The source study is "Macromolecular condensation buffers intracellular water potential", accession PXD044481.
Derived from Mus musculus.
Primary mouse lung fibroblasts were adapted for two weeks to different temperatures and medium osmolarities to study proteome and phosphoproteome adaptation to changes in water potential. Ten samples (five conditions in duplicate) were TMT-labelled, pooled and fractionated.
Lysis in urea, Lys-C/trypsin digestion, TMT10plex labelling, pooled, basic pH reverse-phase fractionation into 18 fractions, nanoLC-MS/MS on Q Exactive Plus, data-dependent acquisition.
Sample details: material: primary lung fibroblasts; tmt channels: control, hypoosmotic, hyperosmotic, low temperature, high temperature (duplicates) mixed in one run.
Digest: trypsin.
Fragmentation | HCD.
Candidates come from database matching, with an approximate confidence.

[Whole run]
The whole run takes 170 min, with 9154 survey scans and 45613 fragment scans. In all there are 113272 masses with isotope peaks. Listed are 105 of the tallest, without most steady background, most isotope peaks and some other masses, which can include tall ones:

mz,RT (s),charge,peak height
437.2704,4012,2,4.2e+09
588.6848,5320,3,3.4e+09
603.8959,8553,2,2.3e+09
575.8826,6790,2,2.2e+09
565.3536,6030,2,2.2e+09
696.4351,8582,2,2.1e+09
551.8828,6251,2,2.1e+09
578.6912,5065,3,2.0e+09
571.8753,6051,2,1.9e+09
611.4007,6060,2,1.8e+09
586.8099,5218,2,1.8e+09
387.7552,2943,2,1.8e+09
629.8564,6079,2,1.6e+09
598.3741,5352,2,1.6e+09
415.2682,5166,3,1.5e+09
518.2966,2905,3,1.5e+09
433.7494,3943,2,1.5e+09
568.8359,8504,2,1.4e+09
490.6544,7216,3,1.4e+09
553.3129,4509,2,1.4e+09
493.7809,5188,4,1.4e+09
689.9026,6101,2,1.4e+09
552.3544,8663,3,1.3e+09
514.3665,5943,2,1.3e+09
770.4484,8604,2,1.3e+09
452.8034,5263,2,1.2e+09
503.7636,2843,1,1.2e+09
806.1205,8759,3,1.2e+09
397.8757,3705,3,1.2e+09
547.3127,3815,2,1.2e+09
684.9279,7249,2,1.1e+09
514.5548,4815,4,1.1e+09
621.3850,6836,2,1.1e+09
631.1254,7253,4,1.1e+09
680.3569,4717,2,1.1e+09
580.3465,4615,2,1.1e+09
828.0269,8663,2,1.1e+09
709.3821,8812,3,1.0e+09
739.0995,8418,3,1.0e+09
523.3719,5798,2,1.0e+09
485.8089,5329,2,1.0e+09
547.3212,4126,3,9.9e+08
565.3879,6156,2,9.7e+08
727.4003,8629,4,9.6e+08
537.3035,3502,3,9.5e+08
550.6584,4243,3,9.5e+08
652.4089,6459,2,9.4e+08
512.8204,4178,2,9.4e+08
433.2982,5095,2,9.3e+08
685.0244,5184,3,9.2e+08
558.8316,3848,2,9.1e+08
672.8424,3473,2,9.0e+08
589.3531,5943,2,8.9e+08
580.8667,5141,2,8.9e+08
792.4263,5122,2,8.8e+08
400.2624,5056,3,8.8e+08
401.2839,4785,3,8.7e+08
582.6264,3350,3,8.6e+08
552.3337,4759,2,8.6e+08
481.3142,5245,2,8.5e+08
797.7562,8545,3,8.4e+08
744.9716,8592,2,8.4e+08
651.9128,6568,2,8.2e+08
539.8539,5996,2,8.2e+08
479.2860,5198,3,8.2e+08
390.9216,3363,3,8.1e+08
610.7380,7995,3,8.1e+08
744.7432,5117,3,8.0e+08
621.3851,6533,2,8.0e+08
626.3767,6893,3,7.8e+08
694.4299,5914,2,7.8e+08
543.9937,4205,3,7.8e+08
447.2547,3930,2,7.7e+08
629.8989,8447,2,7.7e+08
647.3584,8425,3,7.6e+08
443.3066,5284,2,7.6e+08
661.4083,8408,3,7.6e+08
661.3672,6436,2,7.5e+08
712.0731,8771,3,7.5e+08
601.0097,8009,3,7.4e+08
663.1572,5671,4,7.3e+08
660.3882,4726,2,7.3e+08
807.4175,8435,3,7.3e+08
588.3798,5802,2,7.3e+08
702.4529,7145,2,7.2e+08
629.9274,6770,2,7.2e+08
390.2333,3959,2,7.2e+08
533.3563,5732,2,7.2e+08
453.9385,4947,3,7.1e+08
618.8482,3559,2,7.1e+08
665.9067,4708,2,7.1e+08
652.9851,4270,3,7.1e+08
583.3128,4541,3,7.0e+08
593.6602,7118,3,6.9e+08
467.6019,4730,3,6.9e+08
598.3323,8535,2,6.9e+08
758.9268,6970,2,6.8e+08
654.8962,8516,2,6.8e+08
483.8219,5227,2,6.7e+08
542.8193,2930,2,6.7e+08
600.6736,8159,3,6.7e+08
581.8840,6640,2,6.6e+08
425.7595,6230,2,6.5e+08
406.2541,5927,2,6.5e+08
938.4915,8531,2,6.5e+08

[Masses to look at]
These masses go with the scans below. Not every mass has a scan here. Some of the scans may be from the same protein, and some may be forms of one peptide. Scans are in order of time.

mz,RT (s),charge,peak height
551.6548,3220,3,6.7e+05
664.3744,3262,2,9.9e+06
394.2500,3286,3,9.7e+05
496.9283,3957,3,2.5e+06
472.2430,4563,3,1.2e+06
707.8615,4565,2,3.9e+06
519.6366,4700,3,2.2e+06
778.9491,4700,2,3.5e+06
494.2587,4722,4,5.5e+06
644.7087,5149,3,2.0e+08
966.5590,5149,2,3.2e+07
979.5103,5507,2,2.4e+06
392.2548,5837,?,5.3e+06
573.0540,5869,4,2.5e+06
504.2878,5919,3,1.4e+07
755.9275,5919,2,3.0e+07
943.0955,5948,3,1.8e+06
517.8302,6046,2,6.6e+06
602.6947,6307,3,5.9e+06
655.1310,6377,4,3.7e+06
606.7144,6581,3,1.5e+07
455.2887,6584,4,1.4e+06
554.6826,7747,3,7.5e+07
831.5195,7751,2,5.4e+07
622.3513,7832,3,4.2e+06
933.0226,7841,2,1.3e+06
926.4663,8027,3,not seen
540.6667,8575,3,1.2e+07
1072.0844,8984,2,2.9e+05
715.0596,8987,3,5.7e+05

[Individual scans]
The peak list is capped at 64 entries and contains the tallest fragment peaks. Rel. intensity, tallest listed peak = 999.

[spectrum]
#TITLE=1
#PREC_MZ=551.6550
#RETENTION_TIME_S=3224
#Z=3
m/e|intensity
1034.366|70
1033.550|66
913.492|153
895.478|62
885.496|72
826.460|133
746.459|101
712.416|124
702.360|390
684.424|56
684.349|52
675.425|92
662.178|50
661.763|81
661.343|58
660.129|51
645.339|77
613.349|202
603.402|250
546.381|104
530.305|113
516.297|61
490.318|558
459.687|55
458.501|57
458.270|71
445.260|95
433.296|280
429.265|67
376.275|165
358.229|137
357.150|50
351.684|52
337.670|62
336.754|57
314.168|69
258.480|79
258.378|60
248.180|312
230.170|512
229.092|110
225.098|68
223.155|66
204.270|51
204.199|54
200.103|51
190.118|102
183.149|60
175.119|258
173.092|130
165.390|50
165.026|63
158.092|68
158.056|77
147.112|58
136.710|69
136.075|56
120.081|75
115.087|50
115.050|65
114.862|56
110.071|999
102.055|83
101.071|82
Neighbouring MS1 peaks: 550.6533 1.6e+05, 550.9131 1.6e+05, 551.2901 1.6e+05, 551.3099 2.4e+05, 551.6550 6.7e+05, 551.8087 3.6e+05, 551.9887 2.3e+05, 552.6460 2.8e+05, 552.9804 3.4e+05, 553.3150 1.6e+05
Assigned peaks:
376.275  y1
433.296  y2
490.318  y3
603.402  y4
358.229  b1
445.260  b2
613.349  b4
712.416  b5
826.460  b6
913.492  b7
895.478  b7-H2O
684.424  a5
885.496  a7
101.071  imm Q
110.071  imm H
230.170  whole tag
Rank 1: [TMT6plex]-QSPAVNSHIGGK[TMT6plex], almost certain
Source protein: Integrator complex subunit 6 (Ints6, Q6PCM2)

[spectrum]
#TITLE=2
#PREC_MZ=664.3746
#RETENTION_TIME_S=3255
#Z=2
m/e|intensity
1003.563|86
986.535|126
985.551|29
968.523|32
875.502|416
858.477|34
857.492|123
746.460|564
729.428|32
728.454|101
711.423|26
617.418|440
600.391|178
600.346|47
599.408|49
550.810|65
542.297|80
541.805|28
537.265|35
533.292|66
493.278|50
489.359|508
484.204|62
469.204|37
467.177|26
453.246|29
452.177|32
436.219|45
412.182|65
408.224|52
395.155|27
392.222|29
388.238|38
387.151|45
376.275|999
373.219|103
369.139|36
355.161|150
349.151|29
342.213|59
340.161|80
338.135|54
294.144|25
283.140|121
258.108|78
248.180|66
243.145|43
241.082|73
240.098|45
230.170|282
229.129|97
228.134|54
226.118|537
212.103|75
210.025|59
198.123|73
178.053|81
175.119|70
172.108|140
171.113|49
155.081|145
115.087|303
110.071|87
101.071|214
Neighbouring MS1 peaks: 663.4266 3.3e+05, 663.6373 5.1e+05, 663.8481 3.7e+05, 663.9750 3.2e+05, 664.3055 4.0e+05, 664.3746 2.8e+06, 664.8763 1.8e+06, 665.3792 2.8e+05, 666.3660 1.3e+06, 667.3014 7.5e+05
Assigned peaks:
376.275  y1
489.359  y2
617.418  y3
746.460  y4
875.502  y5
1003.563  y6
550.810  y7(2+)
171.113  b2
228.134  b3
453.246  b5
599.408  y3-H2O
600.391  y3-NH3
728.454  y4-H2O
729.428  y4-NH3
857.492  y5-H2O
858.477  y5-NH3
985.551  y6-H2O
986.535  y6-NH3
493.278  y6-H2O(2+)
541.805  y7-H2O(2+)
542.297  y7-NH3(2+)
436.219  b5-NH3
155.081  GP internal
198.123  PQ-CO internal
212.103  GGP internal
226.118  PQ internal
240.098  QE-H2O internal
258.108  QE internal
283.140  GPQ internal
340.161  GGPQ internal
355.161  PQE internal
369.139  QEE-H2O internal
387.151  QEE internal
412.182  GPQE internal
484.204  PQEE internal
101.071  imm Q
230.170  whole tag
Rank 1: LGGPQEEQIK[TMT6plex], almost certain
Source protein: Transaldolase (Taldo1, Q93092)

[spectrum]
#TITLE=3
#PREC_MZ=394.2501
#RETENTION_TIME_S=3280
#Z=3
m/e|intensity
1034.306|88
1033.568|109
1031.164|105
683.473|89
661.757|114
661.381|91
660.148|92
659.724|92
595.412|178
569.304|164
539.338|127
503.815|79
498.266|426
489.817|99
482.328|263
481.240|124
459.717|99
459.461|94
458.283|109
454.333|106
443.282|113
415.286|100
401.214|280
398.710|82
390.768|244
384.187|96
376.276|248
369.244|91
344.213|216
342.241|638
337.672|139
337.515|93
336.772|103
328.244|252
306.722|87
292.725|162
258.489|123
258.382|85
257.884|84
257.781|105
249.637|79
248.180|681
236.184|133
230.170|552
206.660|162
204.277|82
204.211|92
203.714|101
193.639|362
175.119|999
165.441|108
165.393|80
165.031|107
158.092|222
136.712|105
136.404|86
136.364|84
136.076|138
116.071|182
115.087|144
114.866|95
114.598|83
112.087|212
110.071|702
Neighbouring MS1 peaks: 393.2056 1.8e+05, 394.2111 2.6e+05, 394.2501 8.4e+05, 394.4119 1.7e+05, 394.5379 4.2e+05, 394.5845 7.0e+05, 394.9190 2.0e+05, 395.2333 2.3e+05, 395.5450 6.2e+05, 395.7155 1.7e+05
Assigned peaks:
175.119  y1
401.214  y3
498.266  y4
249.637  y4(2+)
569.304  y5
193.639  b1(2+)
306.722  b3(2+)
683.473  b4
342.241  b4(2+)
390.768  b5(2+)
503.815  b7(2+)
158.092  y1-NH3
384.187  y3-NH3
481.240  y4-NH3
482.328  b2-NH3
595.412  b3-NH3
112.087  imm R-NH3
230.170  whole tag
Rank 1: [TMT6plex]-RIIAPPER, almost certain
Source protein: a variant or close relative of Actin, cytoplasmic 1 (Actb, P60710)

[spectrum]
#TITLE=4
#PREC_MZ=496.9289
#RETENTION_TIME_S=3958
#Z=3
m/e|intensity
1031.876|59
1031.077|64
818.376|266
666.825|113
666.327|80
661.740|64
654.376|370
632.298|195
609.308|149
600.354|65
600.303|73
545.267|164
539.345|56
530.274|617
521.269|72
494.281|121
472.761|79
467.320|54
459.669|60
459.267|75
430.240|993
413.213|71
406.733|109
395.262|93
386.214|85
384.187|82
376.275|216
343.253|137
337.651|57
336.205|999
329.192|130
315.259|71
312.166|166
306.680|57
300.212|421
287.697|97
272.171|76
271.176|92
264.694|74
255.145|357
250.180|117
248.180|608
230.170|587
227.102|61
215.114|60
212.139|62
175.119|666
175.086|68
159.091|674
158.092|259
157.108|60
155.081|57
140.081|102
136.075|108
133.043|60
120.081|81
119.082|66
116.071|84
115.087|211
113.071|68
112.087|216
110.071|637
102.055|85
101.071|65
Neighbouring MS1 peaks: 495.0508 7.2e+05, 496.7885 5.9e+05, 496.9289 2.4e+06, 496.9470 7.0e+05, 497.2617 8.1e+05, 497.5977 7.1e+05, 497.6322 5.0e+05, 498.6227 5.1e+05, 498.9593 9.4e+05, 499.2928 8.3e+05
Assigned peaks:
175.119  y1
272.171  y2
329.192  y3
430.240  y4
545.267  y5
632.298  y6
818.376  y7
343.253  b1
250.180  b2(2+)
336.205  b4(2+)
472.761  b6(2+)
530.274  b7(2+)
609.308  b9(2+)
157.108  y1-H2O
158.092  y1-NH3
255.145  y2-NH3
312.166  y3-NH3
413.213  y4-NH3
539.345  b3-NH3
654.376  b4-NH3
521.269  b7-H2O(2+)
600.303  b9-H2O(2+)
315.259  a1
155.081  GP internal
112.087  imm R-NH3
159.091  imm W
230.170  whole tag
Rank 1: [TMT6plex]-LRGDWSDTGPR, almost certain
Source protein: DDB1- and CUL4-associated factor 6 (Dcaf6, Q9DC22)

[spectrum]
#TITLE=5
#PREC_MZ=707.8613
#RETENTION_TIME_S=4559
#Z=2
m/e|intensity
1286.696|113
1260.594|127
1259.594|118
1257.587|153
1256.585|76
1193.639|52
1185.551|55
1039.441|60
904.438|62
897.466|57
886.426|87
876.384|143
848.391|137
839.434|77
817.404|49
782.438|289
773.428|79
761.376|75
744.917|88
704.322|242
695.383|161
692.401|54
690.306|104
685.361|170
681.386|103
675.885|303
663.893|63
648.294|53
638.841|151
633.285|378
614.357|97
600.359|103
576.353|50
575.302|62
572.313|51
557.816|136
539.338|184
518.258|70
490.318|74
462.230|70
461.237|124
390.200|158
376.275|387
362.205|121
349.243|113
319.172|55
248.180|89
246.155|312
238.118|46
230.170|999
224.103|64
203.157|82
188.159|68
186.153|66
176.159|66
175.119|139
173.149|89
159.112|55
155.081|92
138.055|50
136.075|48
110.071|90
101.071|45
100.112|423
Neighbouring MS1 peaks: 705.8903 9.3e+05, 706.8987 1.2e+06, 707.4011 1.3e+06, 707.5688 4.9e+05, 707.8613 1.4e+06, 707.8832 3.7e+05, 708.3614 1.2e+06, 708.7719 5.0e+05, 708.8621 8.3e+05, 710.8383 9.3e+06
Assigned peaks:
376.275  y1
539.338  y2
782.438  y4
897.466  y5
390.200  b1
518.258  b2
633.285  b3
690.306  b4
876.384  b5
1039.441  b6
362.205  a1
848.391  a5
101.071  imm Q
136.075  imm Y
230.170  whole tag
Rank 1: [TMT6plex]-C[Carbamidomethyl]QDGWYK[TMT6plex], almost certain
Source protein: E3 ubiquitin-protein ligase SH3RF1 (Sh3rf1, Q69ZI1)

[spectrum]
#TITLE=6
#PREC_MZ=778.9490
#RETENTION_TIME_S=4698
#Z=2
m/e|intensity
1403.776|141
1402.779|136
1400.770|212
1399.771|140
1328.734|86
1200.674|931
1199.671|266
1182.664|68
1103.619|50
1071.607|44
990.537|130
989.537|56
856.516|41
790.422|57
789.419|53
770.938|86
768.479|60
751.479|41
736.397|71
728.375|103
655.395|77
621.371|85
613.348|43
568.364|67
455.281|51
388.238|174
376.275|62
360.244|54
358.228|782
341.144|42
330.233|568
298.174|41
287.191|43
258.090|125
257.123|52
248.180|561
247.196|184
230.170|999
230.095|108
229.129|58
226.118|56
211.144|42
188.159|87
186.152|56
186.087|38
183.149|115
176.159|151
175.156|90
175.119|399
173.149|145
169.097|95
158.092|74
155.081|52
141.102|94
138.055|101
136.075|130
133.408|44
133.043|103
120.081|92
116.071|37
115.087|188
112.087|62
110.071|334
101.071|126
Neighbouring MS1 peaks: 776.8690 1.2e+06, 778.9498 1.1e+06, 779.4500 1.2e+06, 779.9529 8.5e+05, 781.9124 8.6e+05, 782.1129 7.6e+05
Assigned peaks:
175.119  y1
789.419  y7
989.537  y9
1199.671  y11
358.228  b1
455.281  b2
568.364  b3
655.395  b4
768.479  b5
158.092  y1-NH3
229.129  y2-NH3
330.233  a1
298.174  PIS internal
101.071  imm Q
112.087  imm R-NH3
230.170  whole tag
Rank 1: [TMT6plex]-QPISISSQQLAR, almost certain
Source protein: Carbonic anhydrase 13 (Ca13, Q9D6N1)

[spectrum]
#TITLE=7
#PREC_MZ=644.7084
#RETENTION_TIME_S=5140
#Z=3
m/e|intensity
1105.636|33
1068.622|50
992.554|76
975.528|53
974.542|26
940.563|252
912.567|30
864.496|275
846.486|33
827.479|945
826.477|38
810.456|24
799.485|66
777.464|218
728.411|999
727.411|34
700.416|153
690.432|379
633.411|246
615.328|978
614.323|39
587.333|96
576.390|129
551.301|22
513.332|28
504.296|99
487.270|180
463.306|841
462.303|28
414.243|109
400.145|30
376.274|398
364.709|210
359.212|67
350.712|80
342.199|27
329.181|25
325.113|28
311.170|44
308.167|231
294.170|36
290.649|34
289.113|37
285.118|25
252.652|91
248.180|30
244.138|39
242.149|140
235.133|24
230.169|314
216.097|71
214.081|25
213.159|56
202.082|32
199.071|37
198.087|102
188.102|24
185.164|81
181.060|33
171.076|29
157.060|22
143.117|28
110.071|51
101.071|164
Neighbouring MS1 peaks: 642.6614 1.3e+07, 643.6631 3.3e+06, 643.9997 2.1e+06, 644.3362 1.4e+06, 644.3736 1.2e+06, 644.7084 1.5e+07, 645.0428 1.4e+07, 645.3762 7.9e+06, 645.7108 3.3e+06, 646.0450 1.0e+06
Assigned peaks:
376.274  y1
463.306  y2
576.390  y3
633.411  y4
690.432  y5
777.464  y6
864.496  y7
992.554  y8
1105.636  y9
359.212  b1
487.270  b2
615.328  b3
728.411  b4
827.479  b5
940.563  b6
1068.622  b7
846.486  y7-H2O
974.542  y8-H2O
975.528  y8-NH3
810.456  b5-NH3
587.333  a3
700.416  a4
799.485  a5
912.567  a6
185.164  IV-CO internal
188.102  QS-CO internal
198.087  QS-H2O internal
202.082  SGG internal
213.159  IV internal
216.097  QS internal
242.149  QI internal
289.113  SSGG internal
311.170  IQS-H2O internal
329.181  IQS internal
101.071  imm Q
230.169  whole tag
Rank 1: [TMT6plex]-EQQIVIQSSGGLSK[TMT6plex], almost certain
Source protein: Stress-70 protein, mitochondrial (Hspa9, P38647)

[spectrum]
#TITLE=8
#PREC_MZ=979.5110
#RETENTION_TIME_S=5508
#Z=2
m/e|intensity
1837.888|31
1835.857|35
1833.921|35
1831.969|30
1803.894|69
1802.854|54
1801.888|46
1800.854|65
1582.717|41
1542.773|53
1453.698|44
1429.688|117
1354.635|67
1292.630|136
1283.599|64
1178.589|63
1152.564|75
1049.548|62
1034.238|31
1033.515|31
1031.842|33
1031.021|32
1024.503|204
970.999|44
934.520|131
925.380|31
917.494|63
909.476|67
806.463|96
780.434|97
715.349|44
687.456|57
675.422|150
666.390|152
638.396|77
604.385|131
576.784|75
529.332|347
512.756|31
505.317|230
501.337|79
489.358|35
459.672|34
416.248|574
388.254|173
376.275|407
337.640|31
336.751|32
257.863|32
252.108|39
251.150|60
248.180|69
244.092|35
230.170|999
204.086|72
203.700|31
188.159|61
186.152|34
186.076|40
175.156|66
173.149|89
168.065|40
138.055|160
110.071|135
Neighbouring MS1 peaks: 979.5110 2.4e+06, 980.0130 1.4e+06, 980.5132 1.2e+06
Assigned peaks:
376.275  y1
505.317  y2
604.385  y3
675.422  y4
806.463  y5
934.520  y6
1049.548  y7
1178.589  y8
1292.630  y9
1429.688  y10
715.349  y10(2+)
1542.773  y11
416.248  b1
529.332  b2
666.390  b3
780.434  b4
909.476  b5
1024.503  b6
512.756  b6(2+)
1152.564  b7
576.784  b7(2+)
1283.599  b8
1354.635  b9
1453.698  b10
917.494  y6-NH3
388.254  a1
501.337  a2
638.396  a3
970.999  precursor-NH3(2+)
244.092  NE internal
251.150  LH internal
252.108  HN internal
110.071  imm H
230.170  whole tag
Rank 1: [TMT6plex]-WLHNEDQMAVEK[TMT6plex], almost certain
Source protein: Transaldolase (Taldo1, Q93092)

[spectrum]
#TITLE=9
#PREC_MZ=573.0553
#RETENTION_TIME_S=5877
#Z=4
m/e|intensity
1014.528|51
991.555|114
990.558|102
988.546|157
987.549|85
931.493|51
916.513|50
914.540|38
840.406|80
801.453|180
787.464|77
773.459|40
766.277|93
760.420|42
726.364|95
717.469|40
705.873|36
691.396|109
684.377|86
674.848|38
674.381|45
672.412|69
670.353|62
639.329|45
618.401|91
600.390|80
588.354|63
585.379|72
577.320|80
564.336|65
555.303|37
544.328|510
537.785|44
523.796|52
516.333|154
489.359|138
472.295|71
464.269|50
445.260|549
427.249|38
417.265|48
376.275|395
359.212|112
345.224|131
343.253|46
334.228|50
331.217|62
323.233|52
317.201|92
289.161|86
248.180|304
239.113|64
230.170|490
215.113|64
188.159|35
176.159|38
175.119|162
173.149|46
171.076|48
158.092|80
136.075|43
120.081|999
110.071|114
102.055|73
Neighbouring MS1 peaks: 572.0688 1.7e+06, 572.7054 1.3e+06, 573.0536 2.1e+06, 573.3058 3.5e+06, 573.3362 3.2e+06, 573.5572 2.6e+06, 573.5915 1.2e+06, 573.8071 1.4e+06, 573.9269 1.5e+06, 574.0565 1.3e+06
Assigned peaks:
376.275  y1
489.359  y2
618.401  y3
717.469  y4
670.353  y10(2+)
705.873  y11(2+)
317.201  b1
445.260  b2
544.328  b3
691.396  b4
600.390  y3-H2O
427.249  b2-H2O
760.420  b5-H2O
417.265  a2
516.333  a3
102.055  imm E
120.081  imm F
230.170  whole tag
Rank 1: [TMT6plex]-SQVFSTAADGQTQVEIK[TMT6plex] and a sodium ion in place of a proton (+21.982 Da), position not fixed by the fragments, highly likely
Source protein: Stress-70 protein, mitochondrial (Hspa9, P38647)

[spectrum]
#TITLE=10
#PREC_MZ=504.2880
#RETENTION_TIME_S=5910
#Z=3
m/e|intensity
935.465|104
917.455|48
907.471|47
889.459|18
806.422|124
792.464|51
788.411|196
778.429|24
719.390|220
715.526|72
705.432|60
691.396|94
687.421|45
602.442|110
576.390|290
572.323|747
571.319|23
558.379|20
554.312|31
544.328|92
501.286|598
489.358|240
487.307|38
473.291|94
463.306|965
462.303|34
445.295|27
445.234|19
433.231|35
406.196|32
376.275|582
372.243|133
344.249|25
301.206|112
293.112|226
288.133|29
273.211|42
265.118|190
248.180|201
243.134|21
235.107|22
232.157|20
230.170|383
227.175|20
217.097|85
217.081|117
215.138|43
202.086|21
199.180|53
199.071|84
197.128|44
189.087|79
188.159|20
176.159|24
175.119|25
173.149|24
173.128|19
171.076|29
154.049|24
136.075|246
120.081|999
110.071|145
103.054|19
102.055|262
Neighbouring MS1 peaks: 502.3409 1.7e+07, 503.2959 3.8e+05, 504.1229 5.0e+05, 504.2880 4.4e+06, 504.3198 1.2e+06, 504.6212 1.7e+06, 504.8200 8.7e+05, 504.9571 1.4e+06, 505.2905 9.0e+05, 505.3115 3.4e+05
Assigned peaks:
376.275  y1
463.306  y2
232.157  y2(2+)
576.390  y3
705.432  y4
792.464  y5
301.206  b1
372.243  b2
501.286  b3
572.323  b4
719.390  b5
806.422  b6
935.465  b7
445.295  y2-H2O
558.379  y3-H2O
687.421  y4-H2O
554.312  b4-H2O
788.411  b6-H2O
917.455  b7-H2O
273.211  a1
344.249  a2
473.291  a3
544.328  a4
691.396  a5
778.429  a6
907.471  a7
189.087  SE-CO internal
199.071  SE-H2O internal
215.138  EL-CO internal
217.081  SE internal
217.097  FS-H2O internal
235.107  FS internal
243.134  EL internal
102.055  imm E
120.081  imm F
230.170  whole tag
Rank 1: [TMT6plex]-AAEAFSELSK[TMT6plex], almost certain
Source protein: Epidermal growth factor receptor kinase substrate 8 (Eps8, Q08509)

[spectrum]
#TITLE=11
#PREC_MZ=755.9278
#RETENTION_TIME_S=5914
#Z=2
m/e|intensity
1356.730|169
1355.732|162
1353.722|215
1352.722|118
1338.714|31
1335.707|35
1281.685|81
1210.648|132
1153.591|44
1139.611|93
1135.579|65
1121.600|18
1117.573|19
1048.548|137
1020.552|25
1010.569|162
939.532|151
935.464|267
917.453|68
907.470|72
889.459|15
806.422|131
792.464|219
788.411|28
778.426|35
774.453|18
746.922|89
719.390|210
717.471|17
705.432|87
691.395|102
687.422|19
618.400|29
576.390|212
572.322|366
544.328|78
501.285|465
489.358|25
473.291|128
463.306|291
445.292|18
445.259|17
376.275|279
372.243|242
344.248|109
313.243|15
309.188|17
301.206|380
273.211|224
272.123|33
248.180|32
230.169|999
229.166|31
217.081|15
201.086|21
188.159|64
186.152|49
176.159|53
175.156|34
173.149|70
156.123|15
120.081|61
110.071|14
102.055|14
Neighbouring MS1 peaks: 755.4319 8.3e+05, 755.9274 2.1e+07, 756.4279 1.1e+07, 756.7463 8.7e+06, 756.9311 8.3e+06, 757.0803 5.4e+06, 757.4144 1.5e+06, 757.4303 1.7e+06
Same neutral mass as scan 10, at another charge and at about the same time. Recurring here: that scan's b5, b6, b7, y1, y2, y3, y4 and y5.
Assigned peaks:
376.275  y1
463.306  y2
576.390  y3
705.432  y4
792.464  y5
939.532  y6
1010.569  y7
1139.611  y8
1210.648  y9
301.206  b1
372.243  b2
501.285  b3
572.322  b4
719.390  b5
806.422  b6
935.464  b7
1048.548  b8
1135.579  b9
445.292  y2-H2O
687.422  y4-H2O
774.453  y5-H2O
1121.600  y8-H2O
788.411  b6-H2O
917.453  b7-H2O
1117.573  b9-H2O
273.211  a1
344.248  a2
473.291  a3
907.470  a7
1020.552  a8
746.922  precursor-H2O(2+)
201.086  AE internal
217.081  SE internal
272.123  AEA internal
102.055  imm E
120.081  imm F
230.169  whole tag
Rank 1: [TMT6plex]-AAEAFSELSK[TMT6plex], almost certain
Source protein: Epidermal growth factor receptor kinase substrate 8 (Eps8, Q08509)
Probable co-eluting peptide: [TMT6plex]-SQVFSTAADGQTQVEIK[TMT6plex], 3+, precursor 756.41. Ions: b2 445.259, y2 489.358, b3 544.328, y3 618.400, b4 691.395, y4 717.471, b5 778.426

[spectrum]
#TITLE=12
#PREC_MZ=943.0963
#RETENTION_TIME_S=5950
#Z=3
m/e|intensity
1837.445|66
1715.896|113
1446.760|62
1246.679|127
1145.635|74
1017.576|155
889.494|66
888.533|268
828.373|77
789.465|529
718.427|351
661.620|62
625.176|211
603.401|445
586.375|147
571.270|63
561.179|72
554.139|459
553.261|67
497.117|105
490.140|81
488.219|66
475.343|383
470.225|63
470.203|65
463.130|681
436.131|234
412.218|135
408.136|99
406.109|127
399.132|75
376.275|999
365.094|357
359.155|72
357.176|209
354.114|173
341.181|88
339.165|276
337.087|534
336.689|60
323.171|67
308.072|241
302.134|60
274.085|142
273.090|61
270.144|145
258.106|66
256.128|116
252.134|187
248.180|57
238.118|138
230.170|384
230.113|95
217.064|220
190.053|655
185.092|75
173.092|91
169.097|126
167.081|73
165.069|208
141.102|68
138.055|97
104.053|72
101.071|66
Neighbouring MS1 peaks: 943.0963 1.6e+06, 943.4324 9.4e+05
Assigned peaks:
376.275  y1
475.343  y2
603.401  y3
718.427  y4
789.465  y5
888.533  y6
1017.576  y7
1145.635  y8
1246.679  y9
1446.760  y11
1715.896  y14
190.053  b1
337.087  b2
497.117  b3
554.139  b4
625.176  b5
586.375  y3-NH3
273.090  b2-CH4SO
490.140  b4-CH4SO
561.179  b5-CH4SO
141.102  AP-CO internal
167.081  PS-H2O internal
169.097  AP internal
173.092  AT internal
185.092  PS internal
230.113  TQ internal
238.118  APS-H2O internal
252.134  PAT-H2O internal
256.128  APS internal
258.106  QE internal
270.144  PAT internal
302.134  TAE internal
308.072  M[Oxidation]C[Carbamidomethyl] internal
339.165  QEV-H2O internal
341.181  PATA internal
357.176  QEV internal
359.155  ETQ internal
365.094  M[Oxidation]C[Carbamidomethyl]G internal
436.131  M[Oxidation]C[Carbamidomethyl]GA internal
470.225  PATAE internal
488.219  PSATM internal
571.270  PATAET internal
101.071  imm Q
104.053  imm M
230.170  whole tag
Rank 1: [Acetyl]-M[Oxidation]M[Oxidation]C[Carbamidomethyl]GAPSATMPATAETQEVADQVK[TMT6plex], almost certain
Source protein: Cystatin-B (Cstb, Q62426)

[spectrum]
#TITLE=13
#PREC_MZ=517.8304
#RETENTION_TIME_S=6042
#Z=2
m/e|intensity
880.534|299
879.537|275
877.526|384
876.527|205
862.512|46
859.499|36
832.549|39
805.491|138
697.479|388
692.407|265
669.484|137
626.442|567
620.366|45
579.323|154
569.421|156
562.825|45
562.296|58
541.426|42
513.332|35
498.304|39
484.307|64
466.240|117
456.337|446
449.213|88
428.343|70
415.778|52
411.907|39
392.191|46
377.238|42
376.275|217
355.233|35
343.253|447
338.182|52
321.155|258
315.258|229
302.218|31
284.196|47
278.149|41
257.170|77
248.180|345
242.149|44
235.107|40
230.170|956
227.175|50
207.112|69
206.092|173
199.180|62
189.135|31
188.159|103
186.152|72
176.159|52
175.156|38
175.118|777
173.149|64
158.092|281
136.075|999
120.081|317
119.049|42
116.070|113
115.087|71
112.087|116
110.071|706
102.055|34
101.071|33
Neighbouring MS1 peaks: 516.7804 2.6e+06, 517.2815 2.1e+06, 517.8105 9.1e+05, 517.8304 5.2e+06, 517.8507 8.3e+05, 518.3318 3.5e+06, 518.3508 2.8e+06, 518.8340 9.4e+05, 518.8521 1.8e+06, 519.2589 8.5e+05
Assigned peaks:
175.118  y1
338.182  y2
466.240  y4
579.323  y5
692.407  y6
343.253  b1
456.337  b2
569.421  b3
626.442  b4
697.479  b5
158.092  y1-NH3
321.155  y2-NH3
392.191  y3-NH3
449.213  y4-NH3
562.296  y5-NH3
315.258  a1
428.343  a2
541.426  a3
669.484  a5
199.180  LI-CO internal
207.112  AY-CO internal
227.175  LI internal
235.107  AY internal
242.149  IGA internal
284.196  LIG internal
355.233  LIGA internal
112.087  imm R-NH3
136.075  imm Y
230.170  whole tag
Rank 1: [TMT6plex]-LLIGAYR, about even; alternatively [TMT6plex]-ILLGAYR, about even
Leucine and isoleucine cannot be told apart here.
Source protein: M-phase phosphoprotein 8 (Mphosph8, Q3TYA6) (or a close relative)

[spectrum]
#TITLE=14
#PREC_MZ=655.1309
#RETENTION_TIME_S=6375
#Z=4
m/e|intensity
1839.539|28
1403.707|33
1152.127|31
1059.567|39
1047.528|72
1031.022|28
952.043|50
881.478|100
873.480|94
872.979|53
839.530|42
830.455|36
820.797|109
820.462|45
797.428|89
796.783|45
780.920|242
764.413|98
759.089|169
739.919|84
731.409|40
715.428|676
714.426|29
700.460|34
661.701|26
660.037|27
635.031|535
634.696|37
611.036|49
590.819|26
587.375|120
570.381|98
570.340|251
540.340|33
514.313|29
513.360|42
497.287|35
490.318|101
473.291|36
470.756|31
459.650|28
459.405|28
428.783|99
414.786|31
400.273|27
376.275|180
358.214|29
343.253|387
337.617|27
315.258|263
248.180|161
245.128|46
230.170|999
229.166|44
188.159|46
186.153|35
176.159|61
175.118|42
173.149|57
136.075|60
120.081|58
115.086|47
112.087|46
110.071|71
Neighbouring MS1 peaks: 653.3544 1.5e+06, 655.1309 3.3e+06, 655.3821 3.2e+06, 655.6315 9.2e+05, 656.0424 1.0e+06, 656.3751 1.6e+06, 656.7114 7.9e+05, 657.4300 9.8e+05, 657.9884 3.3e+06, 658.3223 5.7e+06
Assigned peaks:
376.275  y1
490.318  y2
715.428  y4
358.214  y4(2+)
830.455  y5
739.919  y8(2+)
797.428  y9(2+)
881.478  y11(2+)
759.089  y15(3+)
343.253  b1
587.375  b3
700.460  b4
428.783  b5(2+)
570.340  b8(2+)
952.043  b12(2+)
635.031  b12(3+)
473.291  y2-NH3
731.409  y8-NH3(2+)
839.530  b5-NH3
315.258  a1
245.128  PF internal
514.313  PFIR internal
764.413  DQYK[TMT6plex] internal
112.087  imm R-NH3
120.081  imm F
136.075  imm Y
230.170  whole tag
Rank 1: [TMT6plex]-IPFIRPADQYK[TMT6plex]DPQNK[TMT6plex], almost certain
Source protein: Unconventional myosin-VI (Myo6, Q64331)

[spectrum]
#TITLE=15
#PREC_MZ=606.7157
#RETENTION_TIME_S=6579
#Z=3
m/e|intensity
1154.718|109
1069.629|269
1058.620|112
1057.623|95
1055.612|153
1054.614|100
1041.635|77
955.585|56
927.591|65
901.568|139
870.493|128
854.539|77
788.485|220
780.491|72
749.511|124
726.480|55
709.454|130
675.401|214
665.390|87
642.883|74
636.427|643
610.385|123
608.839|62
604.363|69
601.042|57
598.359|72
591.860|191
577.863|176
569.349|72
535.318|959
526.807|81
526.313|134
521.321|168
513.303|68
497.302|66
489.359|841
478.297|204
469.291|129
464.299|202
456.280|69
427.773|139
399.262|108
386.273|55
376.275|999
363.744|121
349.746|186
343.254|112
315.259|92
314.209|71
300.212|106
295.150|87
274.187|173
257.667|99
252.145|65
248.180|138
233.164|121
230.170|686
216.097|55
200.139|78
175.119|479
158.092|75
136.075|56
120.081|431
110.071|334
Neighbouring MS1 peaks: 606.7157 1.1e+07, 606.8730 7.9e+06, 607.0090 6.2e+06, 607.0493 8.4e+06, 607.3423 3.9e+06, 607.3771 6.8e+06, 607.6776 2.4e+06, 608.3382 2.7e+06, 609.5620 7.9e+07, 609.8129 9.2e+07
Assigned peaks:
376.275  y1
489.359  y2
636.427  y3
749.511  y4
386.273  b1
257.667  b2(2+)
314.209  b3(2+)
726.480  b4
363.744  b4(2+)
399.262  b5(2+)
854.539  b6
427.773  b6(2+)
955.585  b7
478.297  b7(2+)
1069.629  b8
535.318  b8(2+)
591.860  b9(2+)
665.390  b10(2+)
497.302  b2-NH3
610.385  b3-NH3
709.454  b4-NH3
780.491  b5-NH3
469.291  b7-H2O(2+)
526.313  b8-H2O(2+)
526.807  b8-NH3(2+)
927.591  a7
1041.635  a8
601.042  precursor-NH3(3+)
216.097  TN internal
120.081  imm F
230.170  whole tag
Rank 1: [TMT6plex]-RQIVAGTNLFIK[TMT6plex], almost certain
Source protein: Cystatin-B (Cstb, Q62426)
Probable co-eluting peptide: [TMT6plex]-LFNAIIHR, 2+, precursor 606.87. Ions: y1 175.119, b3 604.363, b4 675.401, b5 788.485, y7 870.493, b6 901.568

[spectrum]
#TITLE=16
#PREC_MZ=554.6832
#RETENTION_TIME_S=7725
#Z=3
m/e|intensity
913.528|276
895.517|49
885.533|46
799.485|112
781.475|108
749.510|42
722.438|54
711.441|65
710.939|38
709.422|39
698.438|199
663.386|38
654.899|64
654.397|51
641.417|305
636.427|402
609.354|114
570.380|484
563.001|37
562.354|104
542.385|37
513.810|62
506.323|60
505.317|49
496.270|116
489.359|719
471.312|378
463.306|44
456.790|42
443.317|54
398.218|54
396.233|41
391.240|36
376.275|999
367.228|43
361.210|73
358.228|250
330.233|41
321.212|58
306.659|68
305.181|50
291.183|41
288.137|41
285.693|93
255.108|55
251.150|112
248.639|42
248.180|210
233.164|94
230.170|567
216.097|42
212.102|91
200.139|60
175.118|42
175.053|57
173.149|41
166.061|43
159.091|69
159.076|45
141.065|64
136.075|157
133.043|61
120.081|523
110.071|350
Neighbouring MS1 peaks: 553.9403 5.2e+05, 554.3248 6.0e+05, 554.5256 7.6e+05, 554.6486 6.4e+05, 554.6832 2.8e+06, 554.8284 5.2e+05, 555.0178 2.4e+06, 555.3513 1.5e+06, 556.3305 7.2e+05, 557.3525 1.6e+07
Relative to scan 15, the neutral mass is about 156.10 Da lighter. Shared peaks include that scan's y1, y2, y3 and y4. Shifted by that mass: that scan's b4 to 570.380 (b3 here), b6 to 698.438 (b5 here), b7 to 799.485 (b6 here), b8 to 913.528 (b7 here).
Assigned peaks:
376.275  y1
489.359  y2
636.427  y3
749.510  y4
358.228  b1
471.312  b2
570.380  b3
641.417  b4
698.438  b5
799.485  b6
913.528  b7
781.475  b6-H2O
895.517  b7-H2O
330.233  a1
443.317  a2
542.385  a3
885.533  a7
141.065  GT-H2O internal
159.076  GT internal
216.097  TN internal
120.081  imm F
230.170  whole tag
Rank 1: [TMT6plex]-QIVAGTNLFIK[TMT6plex], almost certain
Source protein: Cystatin-B (Cstb, Q62426)

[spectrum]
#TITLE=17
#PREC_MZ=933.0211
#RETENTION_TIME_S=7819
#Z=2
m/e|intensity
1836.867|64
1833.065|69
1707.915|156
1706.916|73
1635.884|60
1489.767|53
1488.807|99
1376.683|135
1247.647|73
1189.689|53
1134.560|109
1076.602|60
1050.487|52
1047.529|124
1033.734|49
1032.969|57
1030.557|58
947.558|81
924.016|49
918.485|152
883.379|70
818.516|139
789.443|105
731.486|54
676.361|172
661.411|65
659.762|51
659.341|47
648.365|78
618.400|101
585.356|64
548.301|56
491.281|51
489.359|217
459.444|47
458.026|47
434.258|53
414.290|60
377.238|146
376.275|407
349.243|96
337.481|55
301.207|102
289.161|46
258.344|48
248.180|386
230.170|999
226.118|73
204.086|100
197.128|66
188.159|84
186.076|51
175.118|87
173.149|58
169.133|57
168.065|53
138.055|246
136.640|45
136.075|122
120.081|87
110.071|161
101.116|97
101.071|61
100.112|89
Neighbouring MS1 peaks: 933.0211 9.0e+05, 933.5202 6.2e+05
Assigned peaks:
376.275  y1
489.359  y2
618.400  y3
731.486  y4
818.516  y5
947.558  y6
1076.602  y7
1189.689  y8
1488.807  y12
377.238  b1
434.258  b2
491.281  b3
548.301  b4
676.361  b5
789.443  b6
918.485  b7
1047.529  b8
1134.560  b9
1247.647  b10
1376.683  b11
1489.767  b12
349.243  a1
648.365  a5
924.016  precursor-H2O(2+)
101.071  imm Q
120.081  imm F
230.170  whole tag
Rank 1: [TMT6plex]-FGGGQLEESLELK[TMT6plex], almost certain
Source protein: Methionine--tRNA ligase, cytoplasmic (Mars1, E9QB02)

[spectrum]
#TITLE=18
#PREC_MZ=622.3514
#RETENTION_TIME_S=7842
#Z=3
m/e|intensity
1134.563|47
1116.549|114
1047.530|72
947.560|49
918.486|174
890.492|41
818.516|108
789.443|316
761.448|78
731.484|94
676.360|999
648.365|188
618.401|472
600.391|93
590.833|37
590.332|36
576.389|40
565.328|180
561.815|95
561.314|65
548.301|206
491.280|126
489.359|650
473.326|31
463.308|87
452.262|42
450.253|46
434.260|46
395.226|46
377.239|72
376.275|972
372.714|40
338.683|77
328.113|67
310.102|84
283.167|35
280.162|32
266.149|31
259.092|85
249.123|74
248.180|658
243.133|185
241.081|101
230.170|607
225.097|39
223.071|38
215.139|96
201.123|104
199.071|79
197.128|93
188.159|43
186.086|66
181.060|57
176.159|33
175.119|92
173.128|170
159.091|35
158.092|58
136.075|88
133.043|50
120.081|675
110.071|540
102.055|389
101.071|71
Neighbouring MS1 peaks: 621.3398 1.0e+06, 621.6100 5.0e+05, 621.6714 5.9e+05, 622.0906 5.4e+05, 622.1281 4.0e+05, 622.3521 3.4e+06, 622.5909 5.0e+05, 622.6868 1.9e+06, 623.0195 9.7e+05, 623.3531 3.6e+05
Same neutral mass as scan 17, at another charge and at about the same time. The peaks in common include scan 17's b8, b9, y1, y2, y3, y4, y5 and y6.
Assigned peaks:
376.275  y1
489.359  y2
618.401  y3
731.484  y4
818.516  y5
947.560  y6
377.239  b1
434.260  b2
491.280  b3
548.301  b4
676.360  b5
789.443  b6
918.486  b7
1047.530  b8
1134.563  b9
600.391  y3-H2O
1116.549  b9-H2O
648.365  a5
761.448  a6
890.492  a7
158.092  GQ-CO internal
173.128  SL-CO internal
186.086  GQ internal
201.123  SL internal
215.139  LE-CO internal
241.081  EE-H2O internal
243.133  LE internal
259.092  EE internal
101.071  imm Q
102.055  imm E
120.081  imm F
230.170  whole tag
Rank 1: [TMT6plex]-FGGGQLEESLELK[TMT6plex], almost certain
Source protein: Methionine--tRNA ligase, cytoplasmic (Mars1, E9QB02)

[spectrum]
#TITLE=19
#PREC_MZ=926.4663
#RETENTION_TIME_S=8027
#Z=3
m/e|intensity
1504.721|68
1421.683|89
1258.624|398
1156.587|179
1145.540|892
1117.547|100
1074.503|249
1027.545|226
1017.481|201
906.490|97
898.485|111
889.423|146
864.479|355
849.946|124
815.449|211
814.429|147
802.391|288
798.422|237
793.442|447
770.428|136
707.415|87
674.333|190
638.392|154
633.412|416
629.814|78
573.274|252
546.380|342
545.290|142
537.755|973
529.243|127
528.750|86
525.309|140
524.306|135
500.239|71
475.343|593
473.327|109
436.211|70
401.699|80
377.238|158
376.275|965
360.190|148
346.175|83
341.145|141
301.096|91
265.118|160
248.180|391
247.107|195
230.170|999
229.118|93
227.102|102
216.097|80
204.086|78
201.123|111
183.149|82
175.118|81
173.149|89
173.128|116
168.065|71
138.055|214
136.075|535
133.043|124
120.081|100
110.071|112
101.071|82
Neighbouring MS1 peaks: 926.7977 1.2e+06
Assigned peaks:
376.275  y1
475.343  y2
546.380  y3
633.412  y4
793.442  y5
864.479  y6
1027.545  y7
1156.587  y8
545.290  b2
674.333  b3
802.391  b4
889.423  b5
1017.481  b6
1074.503  b7
1145.540  b8
1258.624  b9
1421.683  b10
1504.721  b11-H2O
1117.547  a8
173.128  TV-CO internal
201.123  TV internal
216.097  QS internal
229.118  VE internal
247.107  YT-H2O internal
265.118  YT internal
101.071  imm Q
133.043  imm C(cam)
136.075  imm Y
230.170  whole tag
Rank 1: [TMT6plex]-WEEQSQGAIYTVEYAC[Carbamidomethyl]SAVK[TMT6plex], almost certain
Source protein: BLOC-1-related complex subunit 8 (Borcs8, Q9D6Y4)

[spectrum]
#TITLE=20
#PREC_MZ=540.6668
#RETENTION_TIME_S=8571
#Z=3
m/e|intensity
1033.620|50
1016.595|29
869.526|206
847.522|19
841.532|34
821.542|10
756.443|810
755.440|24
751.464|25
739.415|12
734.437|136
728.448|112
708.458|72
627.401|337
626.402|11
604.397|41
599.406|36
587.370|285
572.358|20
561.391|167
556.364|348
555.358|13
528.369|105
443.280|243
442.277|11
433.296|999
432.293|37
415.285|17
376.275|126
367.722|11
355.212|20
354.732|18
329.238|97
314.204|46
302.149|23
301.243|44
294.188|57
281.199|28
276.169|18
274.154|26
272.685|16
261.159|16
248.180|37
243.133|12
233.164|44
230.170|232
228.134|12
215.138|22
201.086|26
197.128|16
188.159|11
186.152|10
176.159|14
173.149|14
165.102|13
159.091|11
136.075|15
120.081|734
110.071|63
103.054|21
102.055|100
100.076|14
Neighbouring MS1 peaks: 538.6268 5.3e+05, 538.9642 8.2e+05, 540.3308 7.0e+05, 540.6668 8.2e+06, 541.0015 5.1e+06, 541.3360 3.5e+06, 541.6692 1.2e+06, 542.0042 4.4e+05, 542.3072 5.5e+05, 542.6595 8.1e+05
Assigned peaks: -
Rank 1: no confident match

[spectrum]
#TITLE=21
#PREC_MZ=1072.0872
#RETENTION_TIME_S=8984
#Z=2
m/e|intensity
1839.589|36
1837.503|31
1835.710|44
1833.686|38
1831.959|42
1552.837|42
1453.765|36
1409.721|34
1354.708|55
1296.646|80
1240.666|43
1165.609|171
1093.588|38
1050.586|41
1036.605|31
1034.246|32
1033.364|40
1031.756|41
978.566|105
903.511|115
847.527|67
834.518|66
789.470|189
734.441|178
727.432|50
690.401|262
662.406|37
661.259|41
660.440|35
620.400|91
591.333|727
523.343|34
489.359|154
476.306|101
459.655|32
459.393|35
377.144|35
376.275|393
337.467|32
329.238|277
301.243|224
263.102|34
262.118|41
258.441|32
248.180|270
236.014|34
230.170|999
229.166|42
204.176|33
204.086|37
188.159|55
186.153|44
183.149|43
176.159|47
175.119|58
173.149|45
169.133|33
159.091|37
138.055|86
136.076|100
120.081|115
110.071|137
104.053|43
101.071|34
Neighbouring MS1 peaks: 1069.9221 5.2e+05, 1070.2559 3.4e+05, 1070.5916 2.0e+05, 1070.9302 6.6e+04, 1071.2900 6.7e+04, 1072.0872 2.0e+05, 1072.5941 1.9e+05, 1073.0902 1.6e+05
Assigned peaks:
376.275  y1
489.359  y2
620.400  y3
734.441  y4
847.527  y5
978.566  y6
1093.588  y7
1240.666  y8
1354.708  y9
1453.765  y10
1552.837  y11
329.238  b1
476.306  b2
591.333  b3
690.401  b4
789.470  b5
903.511  b6
1050.586  b7
1165.609  b8
1296.646  b9
1409.721  b10
301.243  a1
662.406  a4
262.118  NF internal
263.102  FD internal
377.144  NFD internal
104.053  imm M
120.081  imm F
230.170  whole tag
Rank 1: [TMT6plex]-VFDVVNFDMINMLK[TMT6plex], almost certain
Source protein: Peptidylprolyl isomerase domain and WD repeat-containing protein 1 (Ppwd1, Q8CEC6)

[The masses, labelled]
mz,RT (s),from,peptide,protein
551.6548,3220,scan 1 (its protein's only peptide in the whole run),[TMT6plex]-QSPAVNSHIGGK[TMT6plex],Ints6 (rests on one peptide)
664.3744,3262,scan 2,LGGPQEEQIK[TMT6plex],Taldo1
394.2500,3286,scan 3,[TMT6plex]-RIIAPPER,a variant or close relative of Actb
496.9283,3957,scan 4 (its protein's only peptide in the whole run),[TMT6plex]-LRGDWSDTGPR,Dcaf6 (rests on one peptide)
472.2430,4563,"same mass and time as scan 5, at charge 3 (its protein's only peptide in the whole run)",[TMT6plex]-C[Carbamidomethyl]QDGWYK[TMT6plex],Sh3rf1 (rests on one peptide)
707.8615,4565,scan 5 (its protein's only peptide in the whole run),[TMT6plex]-C[Carbamidomethyl]QDGWYK[TMT6plex],Sh3rf1 (rests on one peptide)
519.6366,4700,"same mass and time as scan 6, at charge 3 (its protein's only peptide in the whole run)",[TMT6plex]-QPISISSQQLAR,Ca13 (rests on one peptide)
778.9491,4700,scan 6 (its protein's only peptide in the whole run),[TMT6plex]-QPISISSQQLAR,Ca13 (rests on one peptide)
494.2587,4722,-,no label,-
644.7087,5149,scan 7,[TMT6plex]-EQQIVIQSSGGLSK[TMT6plex],Hspa9
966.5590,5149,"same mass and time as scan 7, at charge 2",[TMT6plex]-EQQIVIQSSGGLSK[TMT6plex],Hspa9
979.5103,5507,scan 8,[TMT6plex]-WLHNEDQMAVEK[TMT6plex],Taldo1
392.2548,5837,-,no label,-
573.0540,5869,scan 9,"[TMT6plex]-SQVFSTAADGQTQVEIK[TMT6plex] and a sodium ion in place of a proton (+21.982 Da), position not fixed by the fragments",Hspa9
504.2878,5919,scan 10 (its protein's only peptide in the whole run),[TMT6plex]-AAEAFSELSK[TMT6plex],Eps8 (rests on one peptide)
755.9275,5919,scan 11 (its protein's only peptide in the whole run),[TMT6plex]-AAEAFSELSK[TMT6plex],Eps8 (rests on one peptide)
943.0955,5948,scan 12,[Acetyl]-M[Oxidation]M[Oxidation]C[Carbamidomethyl]GAPSATMPATAETQEVADQVK[TMT6plex],Cstb
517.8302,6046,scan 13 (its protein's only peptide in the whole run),[TMT6plex]-LLIGAYR (I or L uncertain),Mphosph8 (or a close relative) (rests on one peptide)
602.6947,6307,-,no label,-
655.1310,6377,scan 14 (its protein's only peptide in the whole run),[TMT6plex]-IPFIRPADQYK[TMT6plex]DPQNK[TMT6plex],Myo6 (rests on one peptide)
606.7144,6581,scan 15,[TMT6plex]-RQIVAGTNLFIK[TMT6plex],Cstb
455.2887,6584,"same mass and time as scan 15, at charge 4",[TMT6plex]-RQIVAGTNLFIK[TMT6plex],Cstb
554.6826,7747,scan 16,[TMT6plex]-QIVAGTNLFIK[TMT6plex],Cstb
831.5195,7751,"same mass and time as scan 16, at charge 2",[TMT6plex]-QIVAGTNLFIK[TMT6plex],Cstb
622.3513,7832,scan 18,[TMT6plex]-FGGGQLEESLELK[TMT6plex],Mars1
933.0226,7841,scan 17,[TMT6plex]-FGGGQLEESLELK[TMT6plex],Mars1
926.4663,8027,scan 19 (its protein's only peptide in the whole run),[TMT6plex]-WEEQSQGAIYTVEYAC[Carbamidomethyl]SAVK[TMT6plex],Borcs8 (rests on one peptide)
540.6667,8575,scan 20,no label,-
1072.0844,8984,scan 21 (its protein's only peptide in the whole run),[TMT6plex]-VFDVVNFDMINMLK[TMT6plex],Ppwd1 (rests on one peptide)
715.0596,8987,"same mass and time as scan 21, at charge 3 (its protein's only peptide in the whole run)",[TMT6plex]-VFDVVNFDMINMLK[TMT6plex],Ppwd1 (rests on one peptide)

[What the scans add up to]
- Scans 2 and 8: 2 peptides of Transaldolase (Taldo1, Q93092). These scans cover residues 72-81 and 296-307 of its 337 residues.
- Scans 7 and 9: 2 peptides of Stress-70 protein, mitochondrial (Hspa9, P38647). These scans cover residues 469-485 and 542-555 of its 679 residues.
- Scans 12, 15 and 16: 3 peptides of Cystatin-B (Cstb, Q62426). These scans cover residues 1-24 and 45-56 of its 98 residues.